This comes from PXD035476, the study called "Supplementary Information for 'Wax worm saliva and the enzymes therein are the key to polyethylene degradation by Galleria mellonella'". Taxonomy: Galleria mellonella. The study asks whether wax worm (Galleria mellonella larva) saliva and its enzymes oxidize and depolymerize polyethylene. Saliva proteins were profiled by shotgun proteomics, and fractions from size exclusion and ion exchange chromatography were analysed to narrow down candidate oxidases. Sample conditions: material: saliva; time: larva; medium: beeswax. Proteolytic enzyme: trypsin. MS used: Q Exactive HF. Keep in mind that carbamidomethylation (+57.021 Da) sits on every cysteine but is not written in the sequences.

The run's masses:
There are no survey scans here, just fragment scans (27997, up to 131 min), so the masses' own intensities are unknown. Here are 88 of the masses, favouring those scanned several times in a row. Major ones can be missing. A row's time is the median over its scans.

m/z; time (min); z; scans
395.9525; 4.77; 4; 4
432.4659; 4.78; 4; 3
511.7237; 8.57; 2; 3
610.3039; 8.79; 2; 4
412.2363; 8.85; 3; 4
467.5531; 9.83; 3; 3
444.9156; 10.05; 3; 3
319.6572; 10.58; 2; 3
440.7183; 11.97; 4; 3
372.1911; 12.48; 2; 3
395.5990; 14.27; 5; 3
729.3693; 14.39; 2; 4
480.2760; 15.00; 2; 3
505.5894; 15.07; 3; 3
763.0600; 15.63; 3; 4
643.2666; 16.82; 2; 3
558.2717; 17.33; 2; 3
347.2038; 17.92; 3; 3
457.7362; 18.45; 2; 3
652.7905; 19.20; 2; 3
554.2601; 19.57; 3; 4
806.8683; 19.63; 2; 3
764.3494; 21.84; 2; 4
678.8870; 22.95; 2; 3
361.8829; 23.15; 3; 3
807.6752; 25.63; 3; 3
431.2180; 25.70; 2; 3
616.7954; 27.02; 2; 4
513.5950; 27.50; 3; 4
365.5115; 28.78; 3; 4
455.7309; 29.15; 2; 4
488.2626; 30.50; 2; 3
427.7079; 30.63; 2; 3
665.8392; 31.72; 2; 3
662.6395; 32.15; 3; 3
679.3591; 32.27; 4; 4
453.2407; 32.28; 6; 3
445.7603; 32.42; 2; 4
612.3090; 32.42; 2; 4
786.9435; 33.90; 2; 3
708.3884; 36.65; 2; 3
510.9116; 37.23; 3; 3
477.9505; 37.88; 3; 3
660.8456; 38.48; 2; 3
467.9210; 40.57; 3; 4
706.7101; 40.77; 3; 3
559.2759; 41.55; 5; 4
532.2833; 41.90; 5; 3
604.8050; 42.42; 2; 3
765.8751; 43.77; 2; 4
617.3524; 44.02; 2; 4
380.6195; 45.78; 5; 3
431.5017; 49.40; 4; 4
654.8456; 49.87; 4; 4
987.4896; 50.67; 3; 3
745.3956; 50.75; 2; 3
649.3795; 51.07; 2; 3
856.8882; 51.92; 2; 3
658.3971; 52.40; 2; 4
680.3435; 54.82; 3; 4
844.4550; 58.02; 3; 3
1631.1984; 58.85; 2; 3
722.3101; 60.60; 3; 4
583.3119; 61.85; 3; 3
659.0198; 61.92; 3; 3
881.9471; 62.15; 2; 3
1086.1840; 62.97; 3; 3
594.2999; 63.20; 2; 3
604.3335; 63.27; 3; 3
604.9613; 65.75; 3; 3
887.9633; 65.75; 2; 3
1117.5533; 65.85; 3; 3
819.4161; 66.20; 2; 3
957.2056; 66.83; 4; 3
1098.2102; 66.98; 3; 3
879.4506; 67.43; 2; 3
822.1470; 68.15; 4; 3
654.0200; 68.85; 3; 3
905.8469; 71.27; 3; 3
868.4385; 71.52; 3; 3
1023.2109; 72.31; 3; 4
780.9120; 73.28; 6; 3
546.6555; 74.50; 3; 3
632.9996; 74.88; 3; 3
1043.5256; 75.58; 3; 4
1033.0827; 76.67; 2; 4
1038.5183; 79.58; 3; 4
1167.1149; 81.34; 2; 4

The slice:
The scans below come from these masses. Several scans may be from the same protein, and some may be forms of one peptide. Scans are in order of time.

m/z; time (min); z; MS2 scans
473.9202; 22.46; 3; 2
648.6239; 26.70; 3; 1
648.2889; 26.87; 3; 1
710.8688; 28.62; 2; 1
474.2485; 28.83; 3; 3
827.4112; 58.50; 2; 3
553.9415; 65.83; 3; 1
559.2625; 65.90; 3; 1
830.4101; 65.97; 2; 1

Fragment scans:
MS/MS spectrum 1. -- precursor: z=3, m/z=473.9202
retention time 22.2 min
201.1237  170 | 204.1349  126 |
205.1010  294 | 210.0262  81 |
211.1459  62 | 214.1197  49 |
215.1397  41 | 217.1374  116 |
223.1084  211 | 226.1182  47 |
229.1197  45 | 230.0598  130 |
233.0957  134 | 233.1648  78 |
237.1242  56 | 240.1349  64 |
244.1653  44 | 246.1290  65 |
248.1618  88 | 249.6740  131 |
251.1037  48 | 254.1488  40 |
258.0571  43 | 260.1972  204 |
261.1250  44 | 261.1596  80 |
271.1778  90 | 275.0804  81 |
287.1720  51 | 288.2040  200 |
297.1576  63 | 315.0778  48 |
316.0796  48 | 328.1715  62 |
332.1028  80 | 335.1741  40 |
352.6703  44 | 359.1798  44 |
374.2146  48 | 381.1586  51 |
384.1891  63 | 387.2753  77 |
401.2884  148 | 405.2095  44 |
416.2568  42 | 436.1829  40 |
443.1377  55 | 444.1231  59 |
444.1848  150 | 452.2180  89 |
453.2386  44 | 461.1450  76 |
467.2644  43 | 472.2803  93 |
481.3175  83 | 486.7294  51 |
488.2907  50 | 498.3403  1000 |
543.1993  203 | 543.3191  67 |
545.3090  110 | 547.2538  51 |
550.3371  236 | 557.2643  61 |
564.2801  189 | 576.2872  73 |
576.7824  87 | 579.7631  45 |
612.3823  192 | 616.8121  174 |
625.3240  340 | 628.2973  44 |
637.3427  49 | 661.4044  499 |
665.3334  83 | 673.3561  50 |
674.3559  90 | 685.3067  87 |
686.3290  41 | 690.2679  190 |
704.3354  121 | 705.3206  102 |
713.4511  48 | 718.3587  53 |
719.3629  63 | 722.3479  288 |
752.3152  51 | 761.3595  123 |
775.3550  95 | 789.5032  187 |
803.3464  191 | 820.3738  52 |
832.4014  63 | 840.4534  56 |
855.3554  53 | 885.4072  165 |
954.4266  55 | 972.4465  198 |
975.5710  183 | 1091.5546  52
What each peak is:
249.6740: y4^2+
271.1778: y2-NH3
288.2040: y2
332.1028: internal CNG
401.2884: y3
461.1450: internal CNGE
481.3175: y4-NH3
488.2907: y8^2+
498.3403: y4
545.3090: y9^2+
616.8121: y10-NH3^2+
625.3240: y10^2+
661.4044: y5
673.3561: y11-NH3^2+
789.5032: y6
975.5710: y8
Candidate: GLCNGEKYPILR (99%)

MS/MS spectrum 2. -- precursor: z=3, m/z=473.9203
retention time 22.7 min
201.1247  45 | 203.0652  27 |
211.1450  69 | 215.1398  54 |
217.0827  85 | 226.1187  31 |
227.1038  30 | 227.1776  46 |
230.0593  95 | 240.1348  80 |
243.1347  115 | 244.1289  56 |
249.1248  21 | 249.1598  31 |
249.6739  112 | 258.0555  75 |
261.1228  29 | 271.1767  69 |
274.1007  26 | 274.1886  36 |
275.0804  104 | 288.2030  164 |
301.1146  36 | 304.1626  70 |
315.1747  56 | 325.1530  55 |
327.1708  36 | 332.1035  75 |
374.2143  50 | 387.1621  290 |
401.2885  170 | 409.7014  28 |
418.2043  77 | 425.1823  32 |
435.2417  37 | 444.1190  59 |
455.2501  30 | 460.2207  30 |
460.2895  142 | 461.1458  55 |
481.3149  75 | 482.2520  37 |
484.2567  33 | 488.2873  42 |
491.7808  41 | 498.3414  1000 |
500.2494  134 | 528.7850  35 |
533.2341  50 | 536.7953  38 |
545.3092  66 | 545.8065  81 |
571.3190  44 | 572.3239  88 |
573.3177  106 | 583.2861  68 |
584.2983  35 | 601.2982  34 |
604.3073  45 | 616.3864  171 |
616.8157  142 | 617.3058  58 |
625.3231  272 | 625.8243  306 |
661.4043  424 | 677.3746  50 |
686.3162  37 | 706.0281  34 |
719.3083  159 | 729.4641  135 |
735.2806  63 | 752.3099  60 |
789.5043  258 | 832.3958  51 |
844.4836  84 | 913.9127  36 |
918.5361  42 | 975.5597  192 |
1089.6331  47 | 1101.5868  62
The same precursor as scan 1. Shared peaks include scan 1's y4, y4^2+, y5, y6, y8, y8^2+, y9^2+ and y10^2+.
What each peak is:
211.1450: internal PI
227.1776: internal IL
249.6739: y4^2+
261.1228: internal YP
271.1767: y2-NH3
275.0804: internal CN
288.2030: y2
301.1146: internal NGE
332.1035: internal CNG
401.2885: y3
461.1458: internal CNGE
481.3149: y4-NH3
488.2873: y8^2+
498.3414: y4
536.7953: y9-NH3^2+
545.3092: y9^2+
545.8065: y9^2+ 13C
616.8157: y10-NH3^2+
625.3231: y10^2+
625.8243: y10^2+ 13C
661.4043: y5
789.5043: y6
918.5361: y7
975.5597: y8
Candidate: GLCNGEKYPILR (99%)

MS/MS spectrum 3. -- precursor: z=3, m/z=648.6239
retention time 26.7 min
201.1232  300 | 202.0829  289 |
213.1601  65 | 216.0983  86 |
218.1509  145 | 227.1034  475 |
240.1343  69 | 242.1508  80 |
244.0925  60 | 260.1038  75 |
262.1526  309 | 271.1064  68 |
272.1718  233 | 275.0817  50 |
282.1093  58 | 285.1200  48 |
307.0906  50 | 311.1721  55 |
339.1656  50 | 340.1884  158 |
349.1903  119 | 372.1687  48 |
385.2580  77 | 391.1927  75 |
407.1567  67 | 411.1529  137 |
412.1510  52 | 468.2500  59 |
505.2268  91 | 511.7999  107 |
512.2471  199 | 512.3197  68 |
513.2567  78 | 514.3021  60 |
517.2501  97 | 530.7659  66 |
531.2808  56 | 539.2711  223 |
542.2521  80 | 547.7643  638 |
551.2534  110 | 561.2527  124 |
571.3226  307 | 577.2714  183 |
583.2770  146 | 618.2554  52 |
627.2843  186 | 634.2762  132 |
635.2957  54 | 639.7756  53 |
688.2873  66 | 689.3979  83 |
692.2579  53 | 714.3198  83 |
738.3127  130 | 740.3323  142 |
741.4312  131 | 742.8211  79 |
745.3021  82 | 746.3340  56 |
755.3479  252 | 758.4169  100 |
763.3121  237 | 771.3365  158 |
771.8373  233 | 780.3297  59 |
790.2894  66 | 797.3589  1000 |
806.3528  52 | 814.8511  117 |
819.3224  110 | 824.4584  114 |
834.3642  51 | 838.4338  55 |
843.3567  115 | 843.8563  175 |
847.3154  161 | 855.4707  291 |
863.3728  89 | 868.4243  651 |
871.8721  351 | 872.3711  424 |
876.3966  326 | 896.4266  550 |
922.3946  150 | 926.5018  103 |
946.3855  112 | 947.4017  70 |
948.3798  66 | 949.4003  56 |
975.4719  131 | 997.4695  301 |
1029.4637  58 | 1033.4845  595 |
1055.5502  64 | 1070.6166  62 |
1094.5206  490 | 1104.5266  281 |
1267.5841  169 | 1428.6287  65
What each peak is:
201.1232: b2
202.0829: internal GGS
216.0983: internal TGG
240.1343: b3-H2O
262.1526: y2
275.0817: internal GGC
372.1687: internal YAH
391.1927: y3
517.2501: y8^2+
577.2714: y4
714.3198: y11^2+
740.3323: y5
742.8211: y12^2+
771.3365: y13^2+
771.8373: y13^2+ 13C
780.3297: y6-NH3
797.3589: y6
814.8511: y14^2+
834.3642: y15-H2O^2+
843.3567: y15^2+
843.8563: y15^2+ 13C
871.8721: y16^2+
872.3711: y16^2+ 13C
896.4266: y7
922.3946: y17^2+
1033.4845: y8
1104.5266: y9
1267.5841: y10
Candidate: VTGGSGGCYAHVGYWESR isolated at M+1 (99%)

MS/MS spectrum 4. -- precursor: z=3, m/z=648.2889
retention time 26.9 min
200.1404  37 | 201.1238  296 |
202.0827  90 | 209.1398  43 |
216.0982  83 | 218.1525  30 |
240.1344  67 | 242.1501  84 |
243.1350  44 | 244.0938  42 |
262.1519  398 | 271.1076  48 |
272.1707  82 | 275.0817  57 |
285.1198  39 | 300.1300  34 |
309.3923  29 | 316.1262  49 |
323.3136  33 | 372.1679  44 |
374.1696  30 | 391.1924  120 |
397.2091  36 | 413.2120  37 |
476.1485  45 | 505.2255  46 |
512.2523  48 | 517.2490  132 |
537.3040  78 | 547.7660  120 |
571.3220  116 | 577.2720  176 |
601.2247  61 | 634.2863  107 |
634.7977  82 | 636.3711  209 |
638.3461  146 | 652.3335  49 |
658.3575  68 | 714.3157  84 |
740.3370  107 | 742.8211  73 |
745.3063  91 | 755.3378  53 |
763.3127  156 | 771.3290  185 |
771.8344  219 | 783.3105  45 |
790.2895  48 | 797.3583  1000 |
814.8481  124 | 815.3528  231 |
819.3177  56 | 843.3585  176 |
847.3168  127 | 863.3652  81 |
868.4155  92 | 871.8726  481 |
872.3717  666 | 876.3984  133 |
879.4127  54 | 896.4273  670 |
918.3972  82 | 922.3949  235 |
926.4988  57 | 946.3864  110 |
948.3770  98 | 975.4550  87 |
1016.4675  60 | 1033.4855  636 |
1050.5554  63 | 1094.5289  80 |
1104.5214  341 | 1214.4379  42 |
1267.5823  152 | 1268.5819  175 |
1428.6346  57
What each peak is:
201.1238: b2
202.0827: internal GGS
216.0982: internal TGG
240.1344: b3-H2O
262.1519: y2
275.0817: internal GGC
372.1679: internal YAH
374.1696: y3-NH3
391.1924: y3
517.2490: y8^2+
577.2720: y4
714.3157: y11^2+
740.3370: y5
742.8211: y12^2+
771.3290: y13^2+
771.8344: y13^2+ 13C
797.3583: y6
814.8481: y14^2+
815.3528: y14^2+ 13C
843.3585: y15^2+
863.3652: y16-NH3^2+
871.8726: y16^2+
872.3717: y16^2+ 13C
896.4273: y7
922.3949: y17^2+
1016.4675: y8-NH3
1033.4855: y8
1104.5214: y9
1267.5823: y10
1268.5819: y10 13C
Candidate: VTGGSGGCYAHVGYWESR (99%)

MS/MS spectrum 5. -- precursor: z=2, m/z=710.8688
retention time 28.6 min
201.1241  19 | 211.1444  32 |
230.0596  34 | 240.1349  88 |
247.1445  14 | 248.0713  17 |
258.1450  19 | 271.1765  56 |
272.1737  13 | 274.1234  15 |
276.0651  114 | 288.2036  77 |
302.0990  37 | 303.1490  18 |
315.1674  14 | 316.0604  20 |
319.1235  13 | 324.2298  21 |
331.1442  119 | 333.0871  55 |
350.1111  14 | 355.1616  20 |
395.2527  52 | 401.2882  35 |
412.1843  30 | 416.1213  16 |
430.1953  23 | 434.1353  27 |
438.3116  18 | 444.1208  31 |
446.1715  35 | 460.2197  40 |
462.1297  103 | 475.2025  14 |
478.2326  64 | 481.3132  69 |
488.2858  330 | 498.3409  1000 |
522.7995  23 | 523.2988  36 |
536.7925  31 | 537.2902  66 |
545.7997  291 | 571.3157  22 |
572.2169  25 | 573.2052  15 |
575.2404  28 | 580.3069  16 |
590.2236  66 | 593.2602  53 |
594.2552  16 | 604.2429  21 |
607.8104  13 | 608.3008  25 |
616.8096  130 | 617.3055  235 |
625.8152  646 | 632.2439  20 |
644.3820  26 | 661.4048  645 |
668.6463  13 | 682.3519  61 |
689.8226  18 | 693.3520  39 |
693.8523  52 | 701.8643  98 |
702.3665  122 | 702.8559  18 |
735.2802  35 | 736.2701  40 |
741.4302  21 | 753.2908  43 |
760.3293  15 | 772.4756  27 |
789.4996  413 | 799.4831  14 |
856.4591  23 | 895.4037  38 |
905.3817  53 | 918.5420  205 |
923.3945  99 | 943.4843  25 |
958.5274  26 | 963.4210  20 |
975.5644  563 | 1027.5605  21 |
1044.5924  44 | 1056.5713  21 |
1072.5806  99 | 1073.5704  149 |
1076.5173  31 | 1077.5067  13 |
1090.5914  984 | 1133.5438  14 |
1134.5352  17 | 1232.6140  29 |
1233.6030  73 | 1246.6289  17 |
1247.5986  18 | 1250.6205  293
Compared with scan 2, this peptide measures about 0.98 Da heavier. The peaks in common include that scan's y2, y3, y4, y5, y6, y7, y8 and y8^2+. Shifted by that mass, divided by the ion's charge: that scan's y9^2+ to 545.7997, y10^2+ to 625.8152.
What each peak is:
211.1444: internal PI
240.1349: internal EK-H2O
248.0713: internal CN[Deamidated]-CO
258.1450: internal EK
271.1765: y2-NH3
274.1234: internal LC
276.0651: internal CN[Deamidated]
288.2036: y2
302.0990: internal N[Deamidated]GE
303.1490: a3
315.1674: internal GEK
324.2298: internal PIL
331.1442: b3
333.0871: internal CN[Deamidated]G
395.2527: y6^2+
401.2882: y3
430.1953: internal N[Deamidated]GEK
446.1715: b4
462.1297: internal CN[Deamidated]GE
478.2326: internal GEKY
481.3132: y4-NH3
488.2858: y8^2+
498.3409: y4
536.7925: y9-H2O^2+
537.2902: y9-NH3^2+
545.7997: y9^2+
616.8096: y10-H2O^2+
617.3055: y10-NH3^2+
625.8152: y10^2+
644.3820: y5-NH3
661.4048: y5
682.3519: y11^2+
701.8643: precursor-H2O^2+
702.3665: precursor-H2O^2+ 13C
760.3293: b7
772.4756: y6-NH3
789.4996: y6
895.4037: a8
905.3817: b8-H2O
918.5420: y7
923.3945: b8
975.5644: y8
1072.5806: y9-H2O
1073.5704: y9-NH3
1090.5914: y9
1232.6140: y10-H2O
1233.6030: y10-NH3
1250.6205: y10
Candidate: GLCN[Deamidated]GEKYPILR (99%)

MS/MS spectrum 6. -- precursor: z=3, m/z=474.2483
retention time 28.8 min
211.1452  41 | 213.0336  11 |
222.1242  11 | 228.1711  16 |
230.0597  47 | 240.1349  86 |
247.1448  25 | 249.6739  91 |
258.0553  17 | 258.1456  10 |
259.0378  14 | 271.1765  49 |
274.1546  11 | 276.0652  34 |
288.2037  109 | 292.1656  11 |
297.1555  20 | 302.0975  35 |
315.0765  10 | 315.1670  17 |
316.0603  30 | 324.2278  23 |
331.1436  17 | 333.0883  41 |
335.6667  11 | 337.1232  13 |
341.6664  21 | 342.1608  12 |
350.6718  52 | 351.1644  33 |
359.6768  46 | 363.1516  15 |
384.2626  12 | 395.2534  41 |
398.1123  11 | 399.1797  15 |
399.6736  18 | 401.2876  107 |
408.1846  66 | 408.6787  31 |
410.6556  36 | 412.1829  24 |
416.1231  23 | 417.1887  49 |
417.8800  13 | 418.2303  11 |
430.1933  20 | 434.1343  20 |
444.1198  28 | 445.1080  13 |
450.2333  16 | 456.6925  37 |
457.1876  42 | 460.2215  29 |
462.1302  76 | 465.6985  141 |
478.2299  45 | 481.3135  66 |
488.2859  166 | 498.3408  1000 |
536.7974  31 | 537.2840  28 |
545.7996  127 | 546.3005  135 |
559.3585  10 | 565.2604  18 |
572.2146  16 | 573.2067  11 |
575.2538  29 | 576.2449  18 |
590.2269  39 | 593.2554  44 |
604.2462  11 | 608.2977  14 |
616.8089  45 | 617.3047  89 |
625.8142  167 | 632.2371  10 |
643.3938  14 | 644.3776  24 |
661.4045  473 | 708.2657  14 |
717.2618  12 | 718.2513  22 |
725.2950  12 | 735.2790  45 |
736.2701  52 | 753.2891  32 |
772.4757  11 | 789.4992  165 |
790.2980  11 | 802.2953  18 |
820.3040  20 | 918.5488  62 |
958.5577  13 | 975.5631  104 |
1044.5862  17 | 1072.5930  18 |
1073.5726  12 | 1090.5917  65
The same neutral mass as scan 5, in a different charge state and at about the same time. Shared peaks include that scan's y6, y6^2+, y7, y8, y8^2+, y9, y9^2+ and y10^2+.
What each peak is:
211.1452: internal PI
240.1349: internal EK-H2O
249.6739: y4^2+
258.1456: internal EK
271.1765: y2-NH3
276.0652: internal CN[Deamidated]
288.2037: y2
292.1656: internal KY
297.1555: internal GEK-H2O
302.0975: internal N[Deamidated]GE
315.1670: internal GEK
324.2278: internal PIL
331.1436: b3
333.0883: internal CN[Deamidated]G
384.2626: y3-NH3
395.2534: y6^2+
401.2876: y3
430.1933: internal N[Deamidated]GEK
462.1302: internal CN[Deamidated]GE
478.2299: internal GEKY
481.3135: y4-NH3
488.2859: y8^2+
498.3408: y4
536.7974: y9-H2O^2+
537.2840: y9-NH3^2+
545.7996: y9^2+
546.3005: y9^2+ 13C
616.8089: y10-H2O^2+
617.3047: y10-NH3^2+
625.8142: y10^2+
632.2371: b6
644.3776: y5-NH3
661.4045: y5
772.4757: y6-NH3
789.4992: y6
918.5488: y7
975.5631: y8
1073.5726: y9-NH3
1090.5917: y9
Candidate: GLCN[Deamidated]GEKYPILR (99%)

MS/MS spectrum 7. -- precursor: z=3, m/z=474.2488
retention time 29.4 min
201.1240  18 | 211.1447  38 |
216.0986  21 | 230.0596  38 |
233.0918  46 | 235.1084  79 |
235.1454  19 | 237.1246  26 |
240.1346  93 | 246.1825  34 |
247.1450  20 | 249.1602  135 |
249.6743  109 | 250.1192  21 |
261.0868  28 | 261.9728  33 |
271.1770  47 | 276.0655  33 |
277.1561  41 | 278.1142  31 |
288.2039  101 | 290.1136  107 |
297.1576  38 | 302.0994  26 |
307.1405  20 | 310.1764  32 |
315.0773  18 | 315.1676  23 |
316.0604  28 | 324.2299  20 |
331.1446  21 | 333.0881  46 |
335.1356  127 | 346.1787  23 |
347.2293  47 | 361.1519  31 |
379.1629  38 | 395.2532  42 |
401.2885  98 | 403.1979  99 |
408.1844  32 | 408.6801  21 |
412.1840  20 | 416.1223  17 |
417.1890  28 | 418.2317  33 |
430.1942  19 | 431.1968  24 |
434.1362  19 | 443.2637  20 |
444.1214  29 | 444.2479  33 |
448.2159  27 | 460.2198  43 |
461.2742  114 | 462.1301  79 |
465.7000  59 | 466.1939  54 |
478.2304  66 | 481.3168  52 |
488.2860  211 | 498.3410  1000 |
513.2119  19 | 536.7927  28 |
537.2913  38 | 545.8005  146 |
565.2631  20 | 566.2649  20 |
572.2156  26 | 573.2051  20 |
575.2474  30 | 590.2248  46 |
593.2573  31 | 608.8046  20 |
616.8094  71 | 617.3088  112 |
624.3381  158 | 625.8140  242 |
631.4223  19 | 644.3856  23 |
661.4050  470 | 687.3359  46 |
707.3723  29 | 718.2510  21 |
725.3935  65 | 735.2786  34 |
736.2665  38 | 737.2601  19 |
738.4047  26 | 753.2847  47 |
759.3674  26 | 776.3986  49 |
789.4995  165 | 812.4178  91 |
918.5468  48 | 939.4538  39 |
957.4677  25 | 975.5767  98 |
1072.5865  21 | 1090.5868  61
Same precursor as scan 6. Recurring here: that scan's y5, y6, y6^2+, y7, y8^2+, y9, y9^2+ and y10^2+.
What each peak is:
211.1447: internal PI
249.6743: y4^2+
271.1770: y2-NH3
276.0655: internal CN[Deamidated]
288.2039: y2
297.1576: internal GEK-H2O
302.0994: internal N[Deamidated]GE
315.1676: internal GEK
324.2299: internal PIL
331.1446: b3
333.0881: internal CN[Deamidated]G
395.2532: y6^2+
401.2885: y3
430.1942: internal N[Deamidated]GEK
462.1301: internal CN[Deamidated]GE
478.2304: internal GEKY
481.3168: y4-NH3
488.2860: y8^2+
498.3410: y4
536.7927: y9-H2O^2+
537.2913: y9-NH3^2+
545.8005: y9^2+
616.8094: y10-H2O^2+
625.8140: y10^2+
661.4050: y5
789.4995: y6
918.5468: y7
1072.5865: y9-H2O
1090.5868: y9
Candidate: GLCN[Deamidated]GEKYPILR (99%)

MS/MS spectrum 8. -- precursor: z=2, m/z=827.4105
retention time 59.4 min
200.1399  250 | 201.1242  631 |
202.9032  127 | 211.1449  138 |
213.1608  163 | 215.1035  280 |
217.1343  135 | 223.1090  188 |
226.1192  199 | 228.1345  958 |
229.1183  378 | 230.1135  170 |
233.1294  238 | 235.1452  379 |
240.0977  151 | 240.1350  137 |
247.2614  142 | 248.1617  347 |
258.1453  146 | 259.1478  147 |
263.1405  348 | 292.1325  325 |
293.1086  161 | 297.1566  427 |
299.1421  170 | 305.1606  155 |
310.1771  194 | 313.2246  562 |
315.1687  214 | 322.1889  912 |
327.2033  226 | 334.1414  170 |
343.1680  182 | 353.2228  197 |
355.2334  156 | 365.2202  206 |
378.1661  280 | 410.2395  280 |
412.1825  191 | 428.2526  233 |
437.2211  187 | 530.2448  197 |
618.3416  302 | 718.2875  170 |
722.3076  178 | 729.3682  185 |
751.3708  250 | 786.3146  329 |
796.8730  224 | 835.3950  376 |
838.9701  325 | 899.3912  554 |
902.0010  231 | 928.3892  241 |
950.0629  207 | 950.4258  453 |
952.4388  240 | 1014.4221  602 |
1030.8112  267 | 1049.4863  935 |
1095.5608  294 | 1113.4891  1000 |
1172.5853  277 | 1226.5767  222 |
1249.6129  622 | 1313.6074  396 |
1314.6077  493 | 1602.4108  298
What each peak is:
200.1399: a3
228.1345: b3
240.1350: internal GIS-H2O
258.1453: internal GIS
305.1606: y2-NH3
315.1687: internal GGIS
322.1889: y2
410.2395: b5-H2O
428.2526: b5
437.2211: y3
722.3076: y6-CH4SO
786.3146: y6
835.3950: y7-CH4SO
899.3912: y7
950.4258: y8-CH4SO
1014.4221: y8
1049.4863: y9-CH4SO
1113.4891: y9
1226.5767: y10
1249.6129: y11-CH4SO
1313.6074: y11
1314.6077: y11 13C
Candidate: LGGISIVDLSM[Oxidation]DDFR (99%)

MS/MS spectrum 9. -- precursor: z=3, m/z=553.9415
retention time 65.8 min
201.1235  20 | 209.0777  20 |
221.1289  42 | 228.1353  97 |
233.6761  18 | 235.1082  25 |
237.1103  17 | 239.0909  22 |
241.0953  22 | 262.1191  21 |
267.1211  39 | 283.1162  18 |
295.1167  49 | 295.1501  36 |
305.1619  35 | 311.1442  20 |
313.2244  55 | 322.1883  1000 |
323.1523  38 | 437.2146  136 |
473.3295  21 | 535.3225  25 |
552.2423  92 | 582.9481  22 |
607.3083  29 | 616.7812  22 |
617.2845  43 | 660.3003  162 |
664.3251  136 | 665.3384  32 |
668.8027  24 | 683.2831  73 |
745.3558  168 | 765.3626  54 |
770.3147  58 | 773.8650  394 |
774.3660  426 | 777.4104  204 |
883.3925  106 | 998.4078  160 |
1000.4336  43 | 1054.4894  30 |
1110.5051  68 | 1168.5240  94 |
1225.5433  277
Against scan 8, this peptide measures about 6.00 Da heavier. Recurring here: that scan's b3, y2 and y3.
What each peak is:
201.1235: internal IS
228.1353: b3
305.1619: y2-NH3
322.1883: y2
437.2146: y3
552.2423: y4
616.7812: y10^2+
660.3003: y11^2+
683.2831: y5
745.3558: y13^2+
770.3147: y6
773.8650: y14^2+
774.3660: y14^2+ 13C
777.4104: b8
883.3925: y7
Candidate: LGGISIVDLSMDDFR with a sodium ion in place of a proton (+21.982 Da); the site is not settled (90%)

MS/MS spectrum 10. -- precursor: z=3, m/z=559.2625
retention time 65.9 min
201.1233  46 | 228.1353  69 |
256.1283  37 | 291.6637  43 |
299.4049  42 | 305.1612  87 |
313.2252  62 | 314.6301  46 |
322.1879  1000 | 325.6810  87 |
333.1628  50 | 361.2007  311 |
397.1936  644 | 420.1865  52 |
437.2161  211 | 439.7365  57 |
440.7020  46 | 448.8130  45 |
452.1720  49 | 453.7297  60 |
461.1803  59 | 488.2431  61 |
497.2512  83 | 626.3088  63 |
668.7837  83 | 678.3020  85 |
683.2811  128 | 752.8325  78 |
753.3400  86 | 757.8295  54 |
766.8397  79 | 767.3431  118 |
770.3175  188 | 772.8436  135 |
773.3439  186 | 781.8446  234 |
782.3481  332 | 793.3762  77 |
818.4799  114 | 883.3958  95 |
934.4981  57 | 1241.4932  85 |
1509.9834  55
Compared with scan 9, this peptide measures about 15.96 Da heavier. Recurring here: that scan's b3, y2, y3, y5, y6 and y7. Shifted by that mass, divided by the ion's charge: that scan's b8 to 793.3762, y13^2+ to 753.3400, y14^2+ to 781.8446.
What each peak is:
201.1233: internal IS
228.1353: b3
305.1612: y2-NH3
322.1879: y2
420.1865: y3-NH3
437.2161: y3
683.2811: y5
753.3400: y13^2+
770.3175: y6
772.8436: y14-H2O^2+
773.3439: y14-NH3^2+
781.8446: y14^2+
782.3481: y14^2+ 13C
793.3762: b8
883.3958: y7
Candidate: LGGISIVDLSMDDFR + a calcium ion in place of two protons (+37.947 Da) (site open) (90%)

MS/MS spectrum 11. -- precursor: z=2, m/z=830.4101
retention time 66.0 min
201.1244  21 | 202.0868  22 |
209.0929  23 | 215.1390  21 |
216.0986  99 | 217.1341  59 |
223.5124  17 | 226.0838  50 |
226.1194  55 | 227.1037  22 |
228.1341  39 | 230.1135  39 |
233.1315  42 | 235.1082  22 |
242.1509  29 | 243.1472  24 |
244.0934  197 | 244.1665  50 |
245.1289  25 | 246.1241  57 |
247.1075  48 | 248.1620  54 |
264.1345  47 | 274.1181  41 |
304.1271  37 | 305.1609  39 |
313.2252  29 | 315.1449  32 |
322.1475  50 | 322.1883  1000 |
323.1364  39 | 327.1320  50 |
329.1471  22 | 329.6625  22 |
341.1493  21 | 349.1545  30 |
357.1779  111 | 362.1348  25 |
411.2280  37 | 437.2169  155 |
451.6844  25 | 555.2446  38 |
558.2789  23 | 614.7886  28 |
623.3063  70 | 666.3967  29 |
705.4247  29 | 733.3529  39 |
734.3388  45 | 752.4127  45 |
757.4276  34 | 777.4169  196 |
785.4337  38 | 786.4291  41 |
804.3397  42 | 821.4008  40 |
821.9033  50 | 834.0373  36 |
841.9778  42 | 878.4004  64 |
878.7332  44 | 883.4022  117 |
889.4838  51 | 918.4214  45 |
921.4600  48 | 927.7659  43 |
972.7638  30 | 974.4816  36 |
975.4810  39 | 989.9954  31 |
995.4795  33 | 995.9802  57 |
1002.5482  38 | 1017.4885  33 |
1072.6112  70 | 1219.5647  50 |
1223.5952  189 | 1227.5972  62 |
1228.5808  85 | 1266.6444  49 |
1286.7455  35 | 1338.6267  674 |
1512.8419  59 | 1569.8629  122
Same neutral mass and time as scan 9, whose b3, b8, y2, y3 and y7 are here too. So it is probably the same peptide, although on its own this scan gives no match.
What each peak is: none
Candidate: unidentified

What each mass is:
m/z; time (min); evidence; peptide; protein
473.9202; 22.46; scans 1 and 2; GLCNGEKYPILR; Chitinase-like protein EN03 isoform X1 (A0A6J1X3D8)
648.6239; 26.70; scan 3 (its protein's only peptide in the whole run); VTGGSGGCYAHVGYWESR isolated at M+1; Metalloendopeptidase (A0A6J1X4E0) (rests on one peptide)
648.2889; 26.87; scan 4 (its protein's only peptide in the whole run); VTGGSGGCYAHVGYWESR; Metalloendopeptidase (A0A6J1X4E0) (rests on one peptide)
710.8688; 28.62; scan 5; GLCN[Deamidated]GEKYPILR; Chitinase-like protein EN03 isoform X1 (A0A6J1X3D8)
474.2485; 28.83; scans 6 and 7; GLCN[Deamidated]GEKYPILR; Chitinase-like protein EN03 isoform X1 (A0A6J1X3D8)
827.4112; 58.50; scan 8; LGGISIVDLSM[Oxidation]DDFR; Chitinase-like protein EN03 isoform X1 (A0A6J1X3D8)
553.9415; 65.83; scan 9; LGGISIVDLSMDDFR + a sodium ion in place of a proton (+21.982 Da) (site open); Chitinase-like protein EN03 isoform X1 (A0A6J1X3D8)
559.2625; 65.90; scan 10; LGGISIVDLSMDDFR with a calcium ion in place of two protons (+37.947 Da); the site is not settled; Chitinase-like protein EN03 isoform X1 (A0A6J1X3D8)
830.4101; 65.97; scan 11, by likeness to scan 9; LGGISIVDLSMDDFR, carrying a sodium ion in place of a proton (+21.982 Da) at an undetermined site; Chitinase-like protein EN03 isoform X1 (A0A6J1X3D8)

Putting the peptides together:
- Scans 1, 2, 5, 6, 7, 8, 9 and 10: 2 peptides of Chitinase-like protein EN03 isoform X1 (LOC113519442, A0A6J1X3D8). These scans cover residues 410-436 of its 443 residues.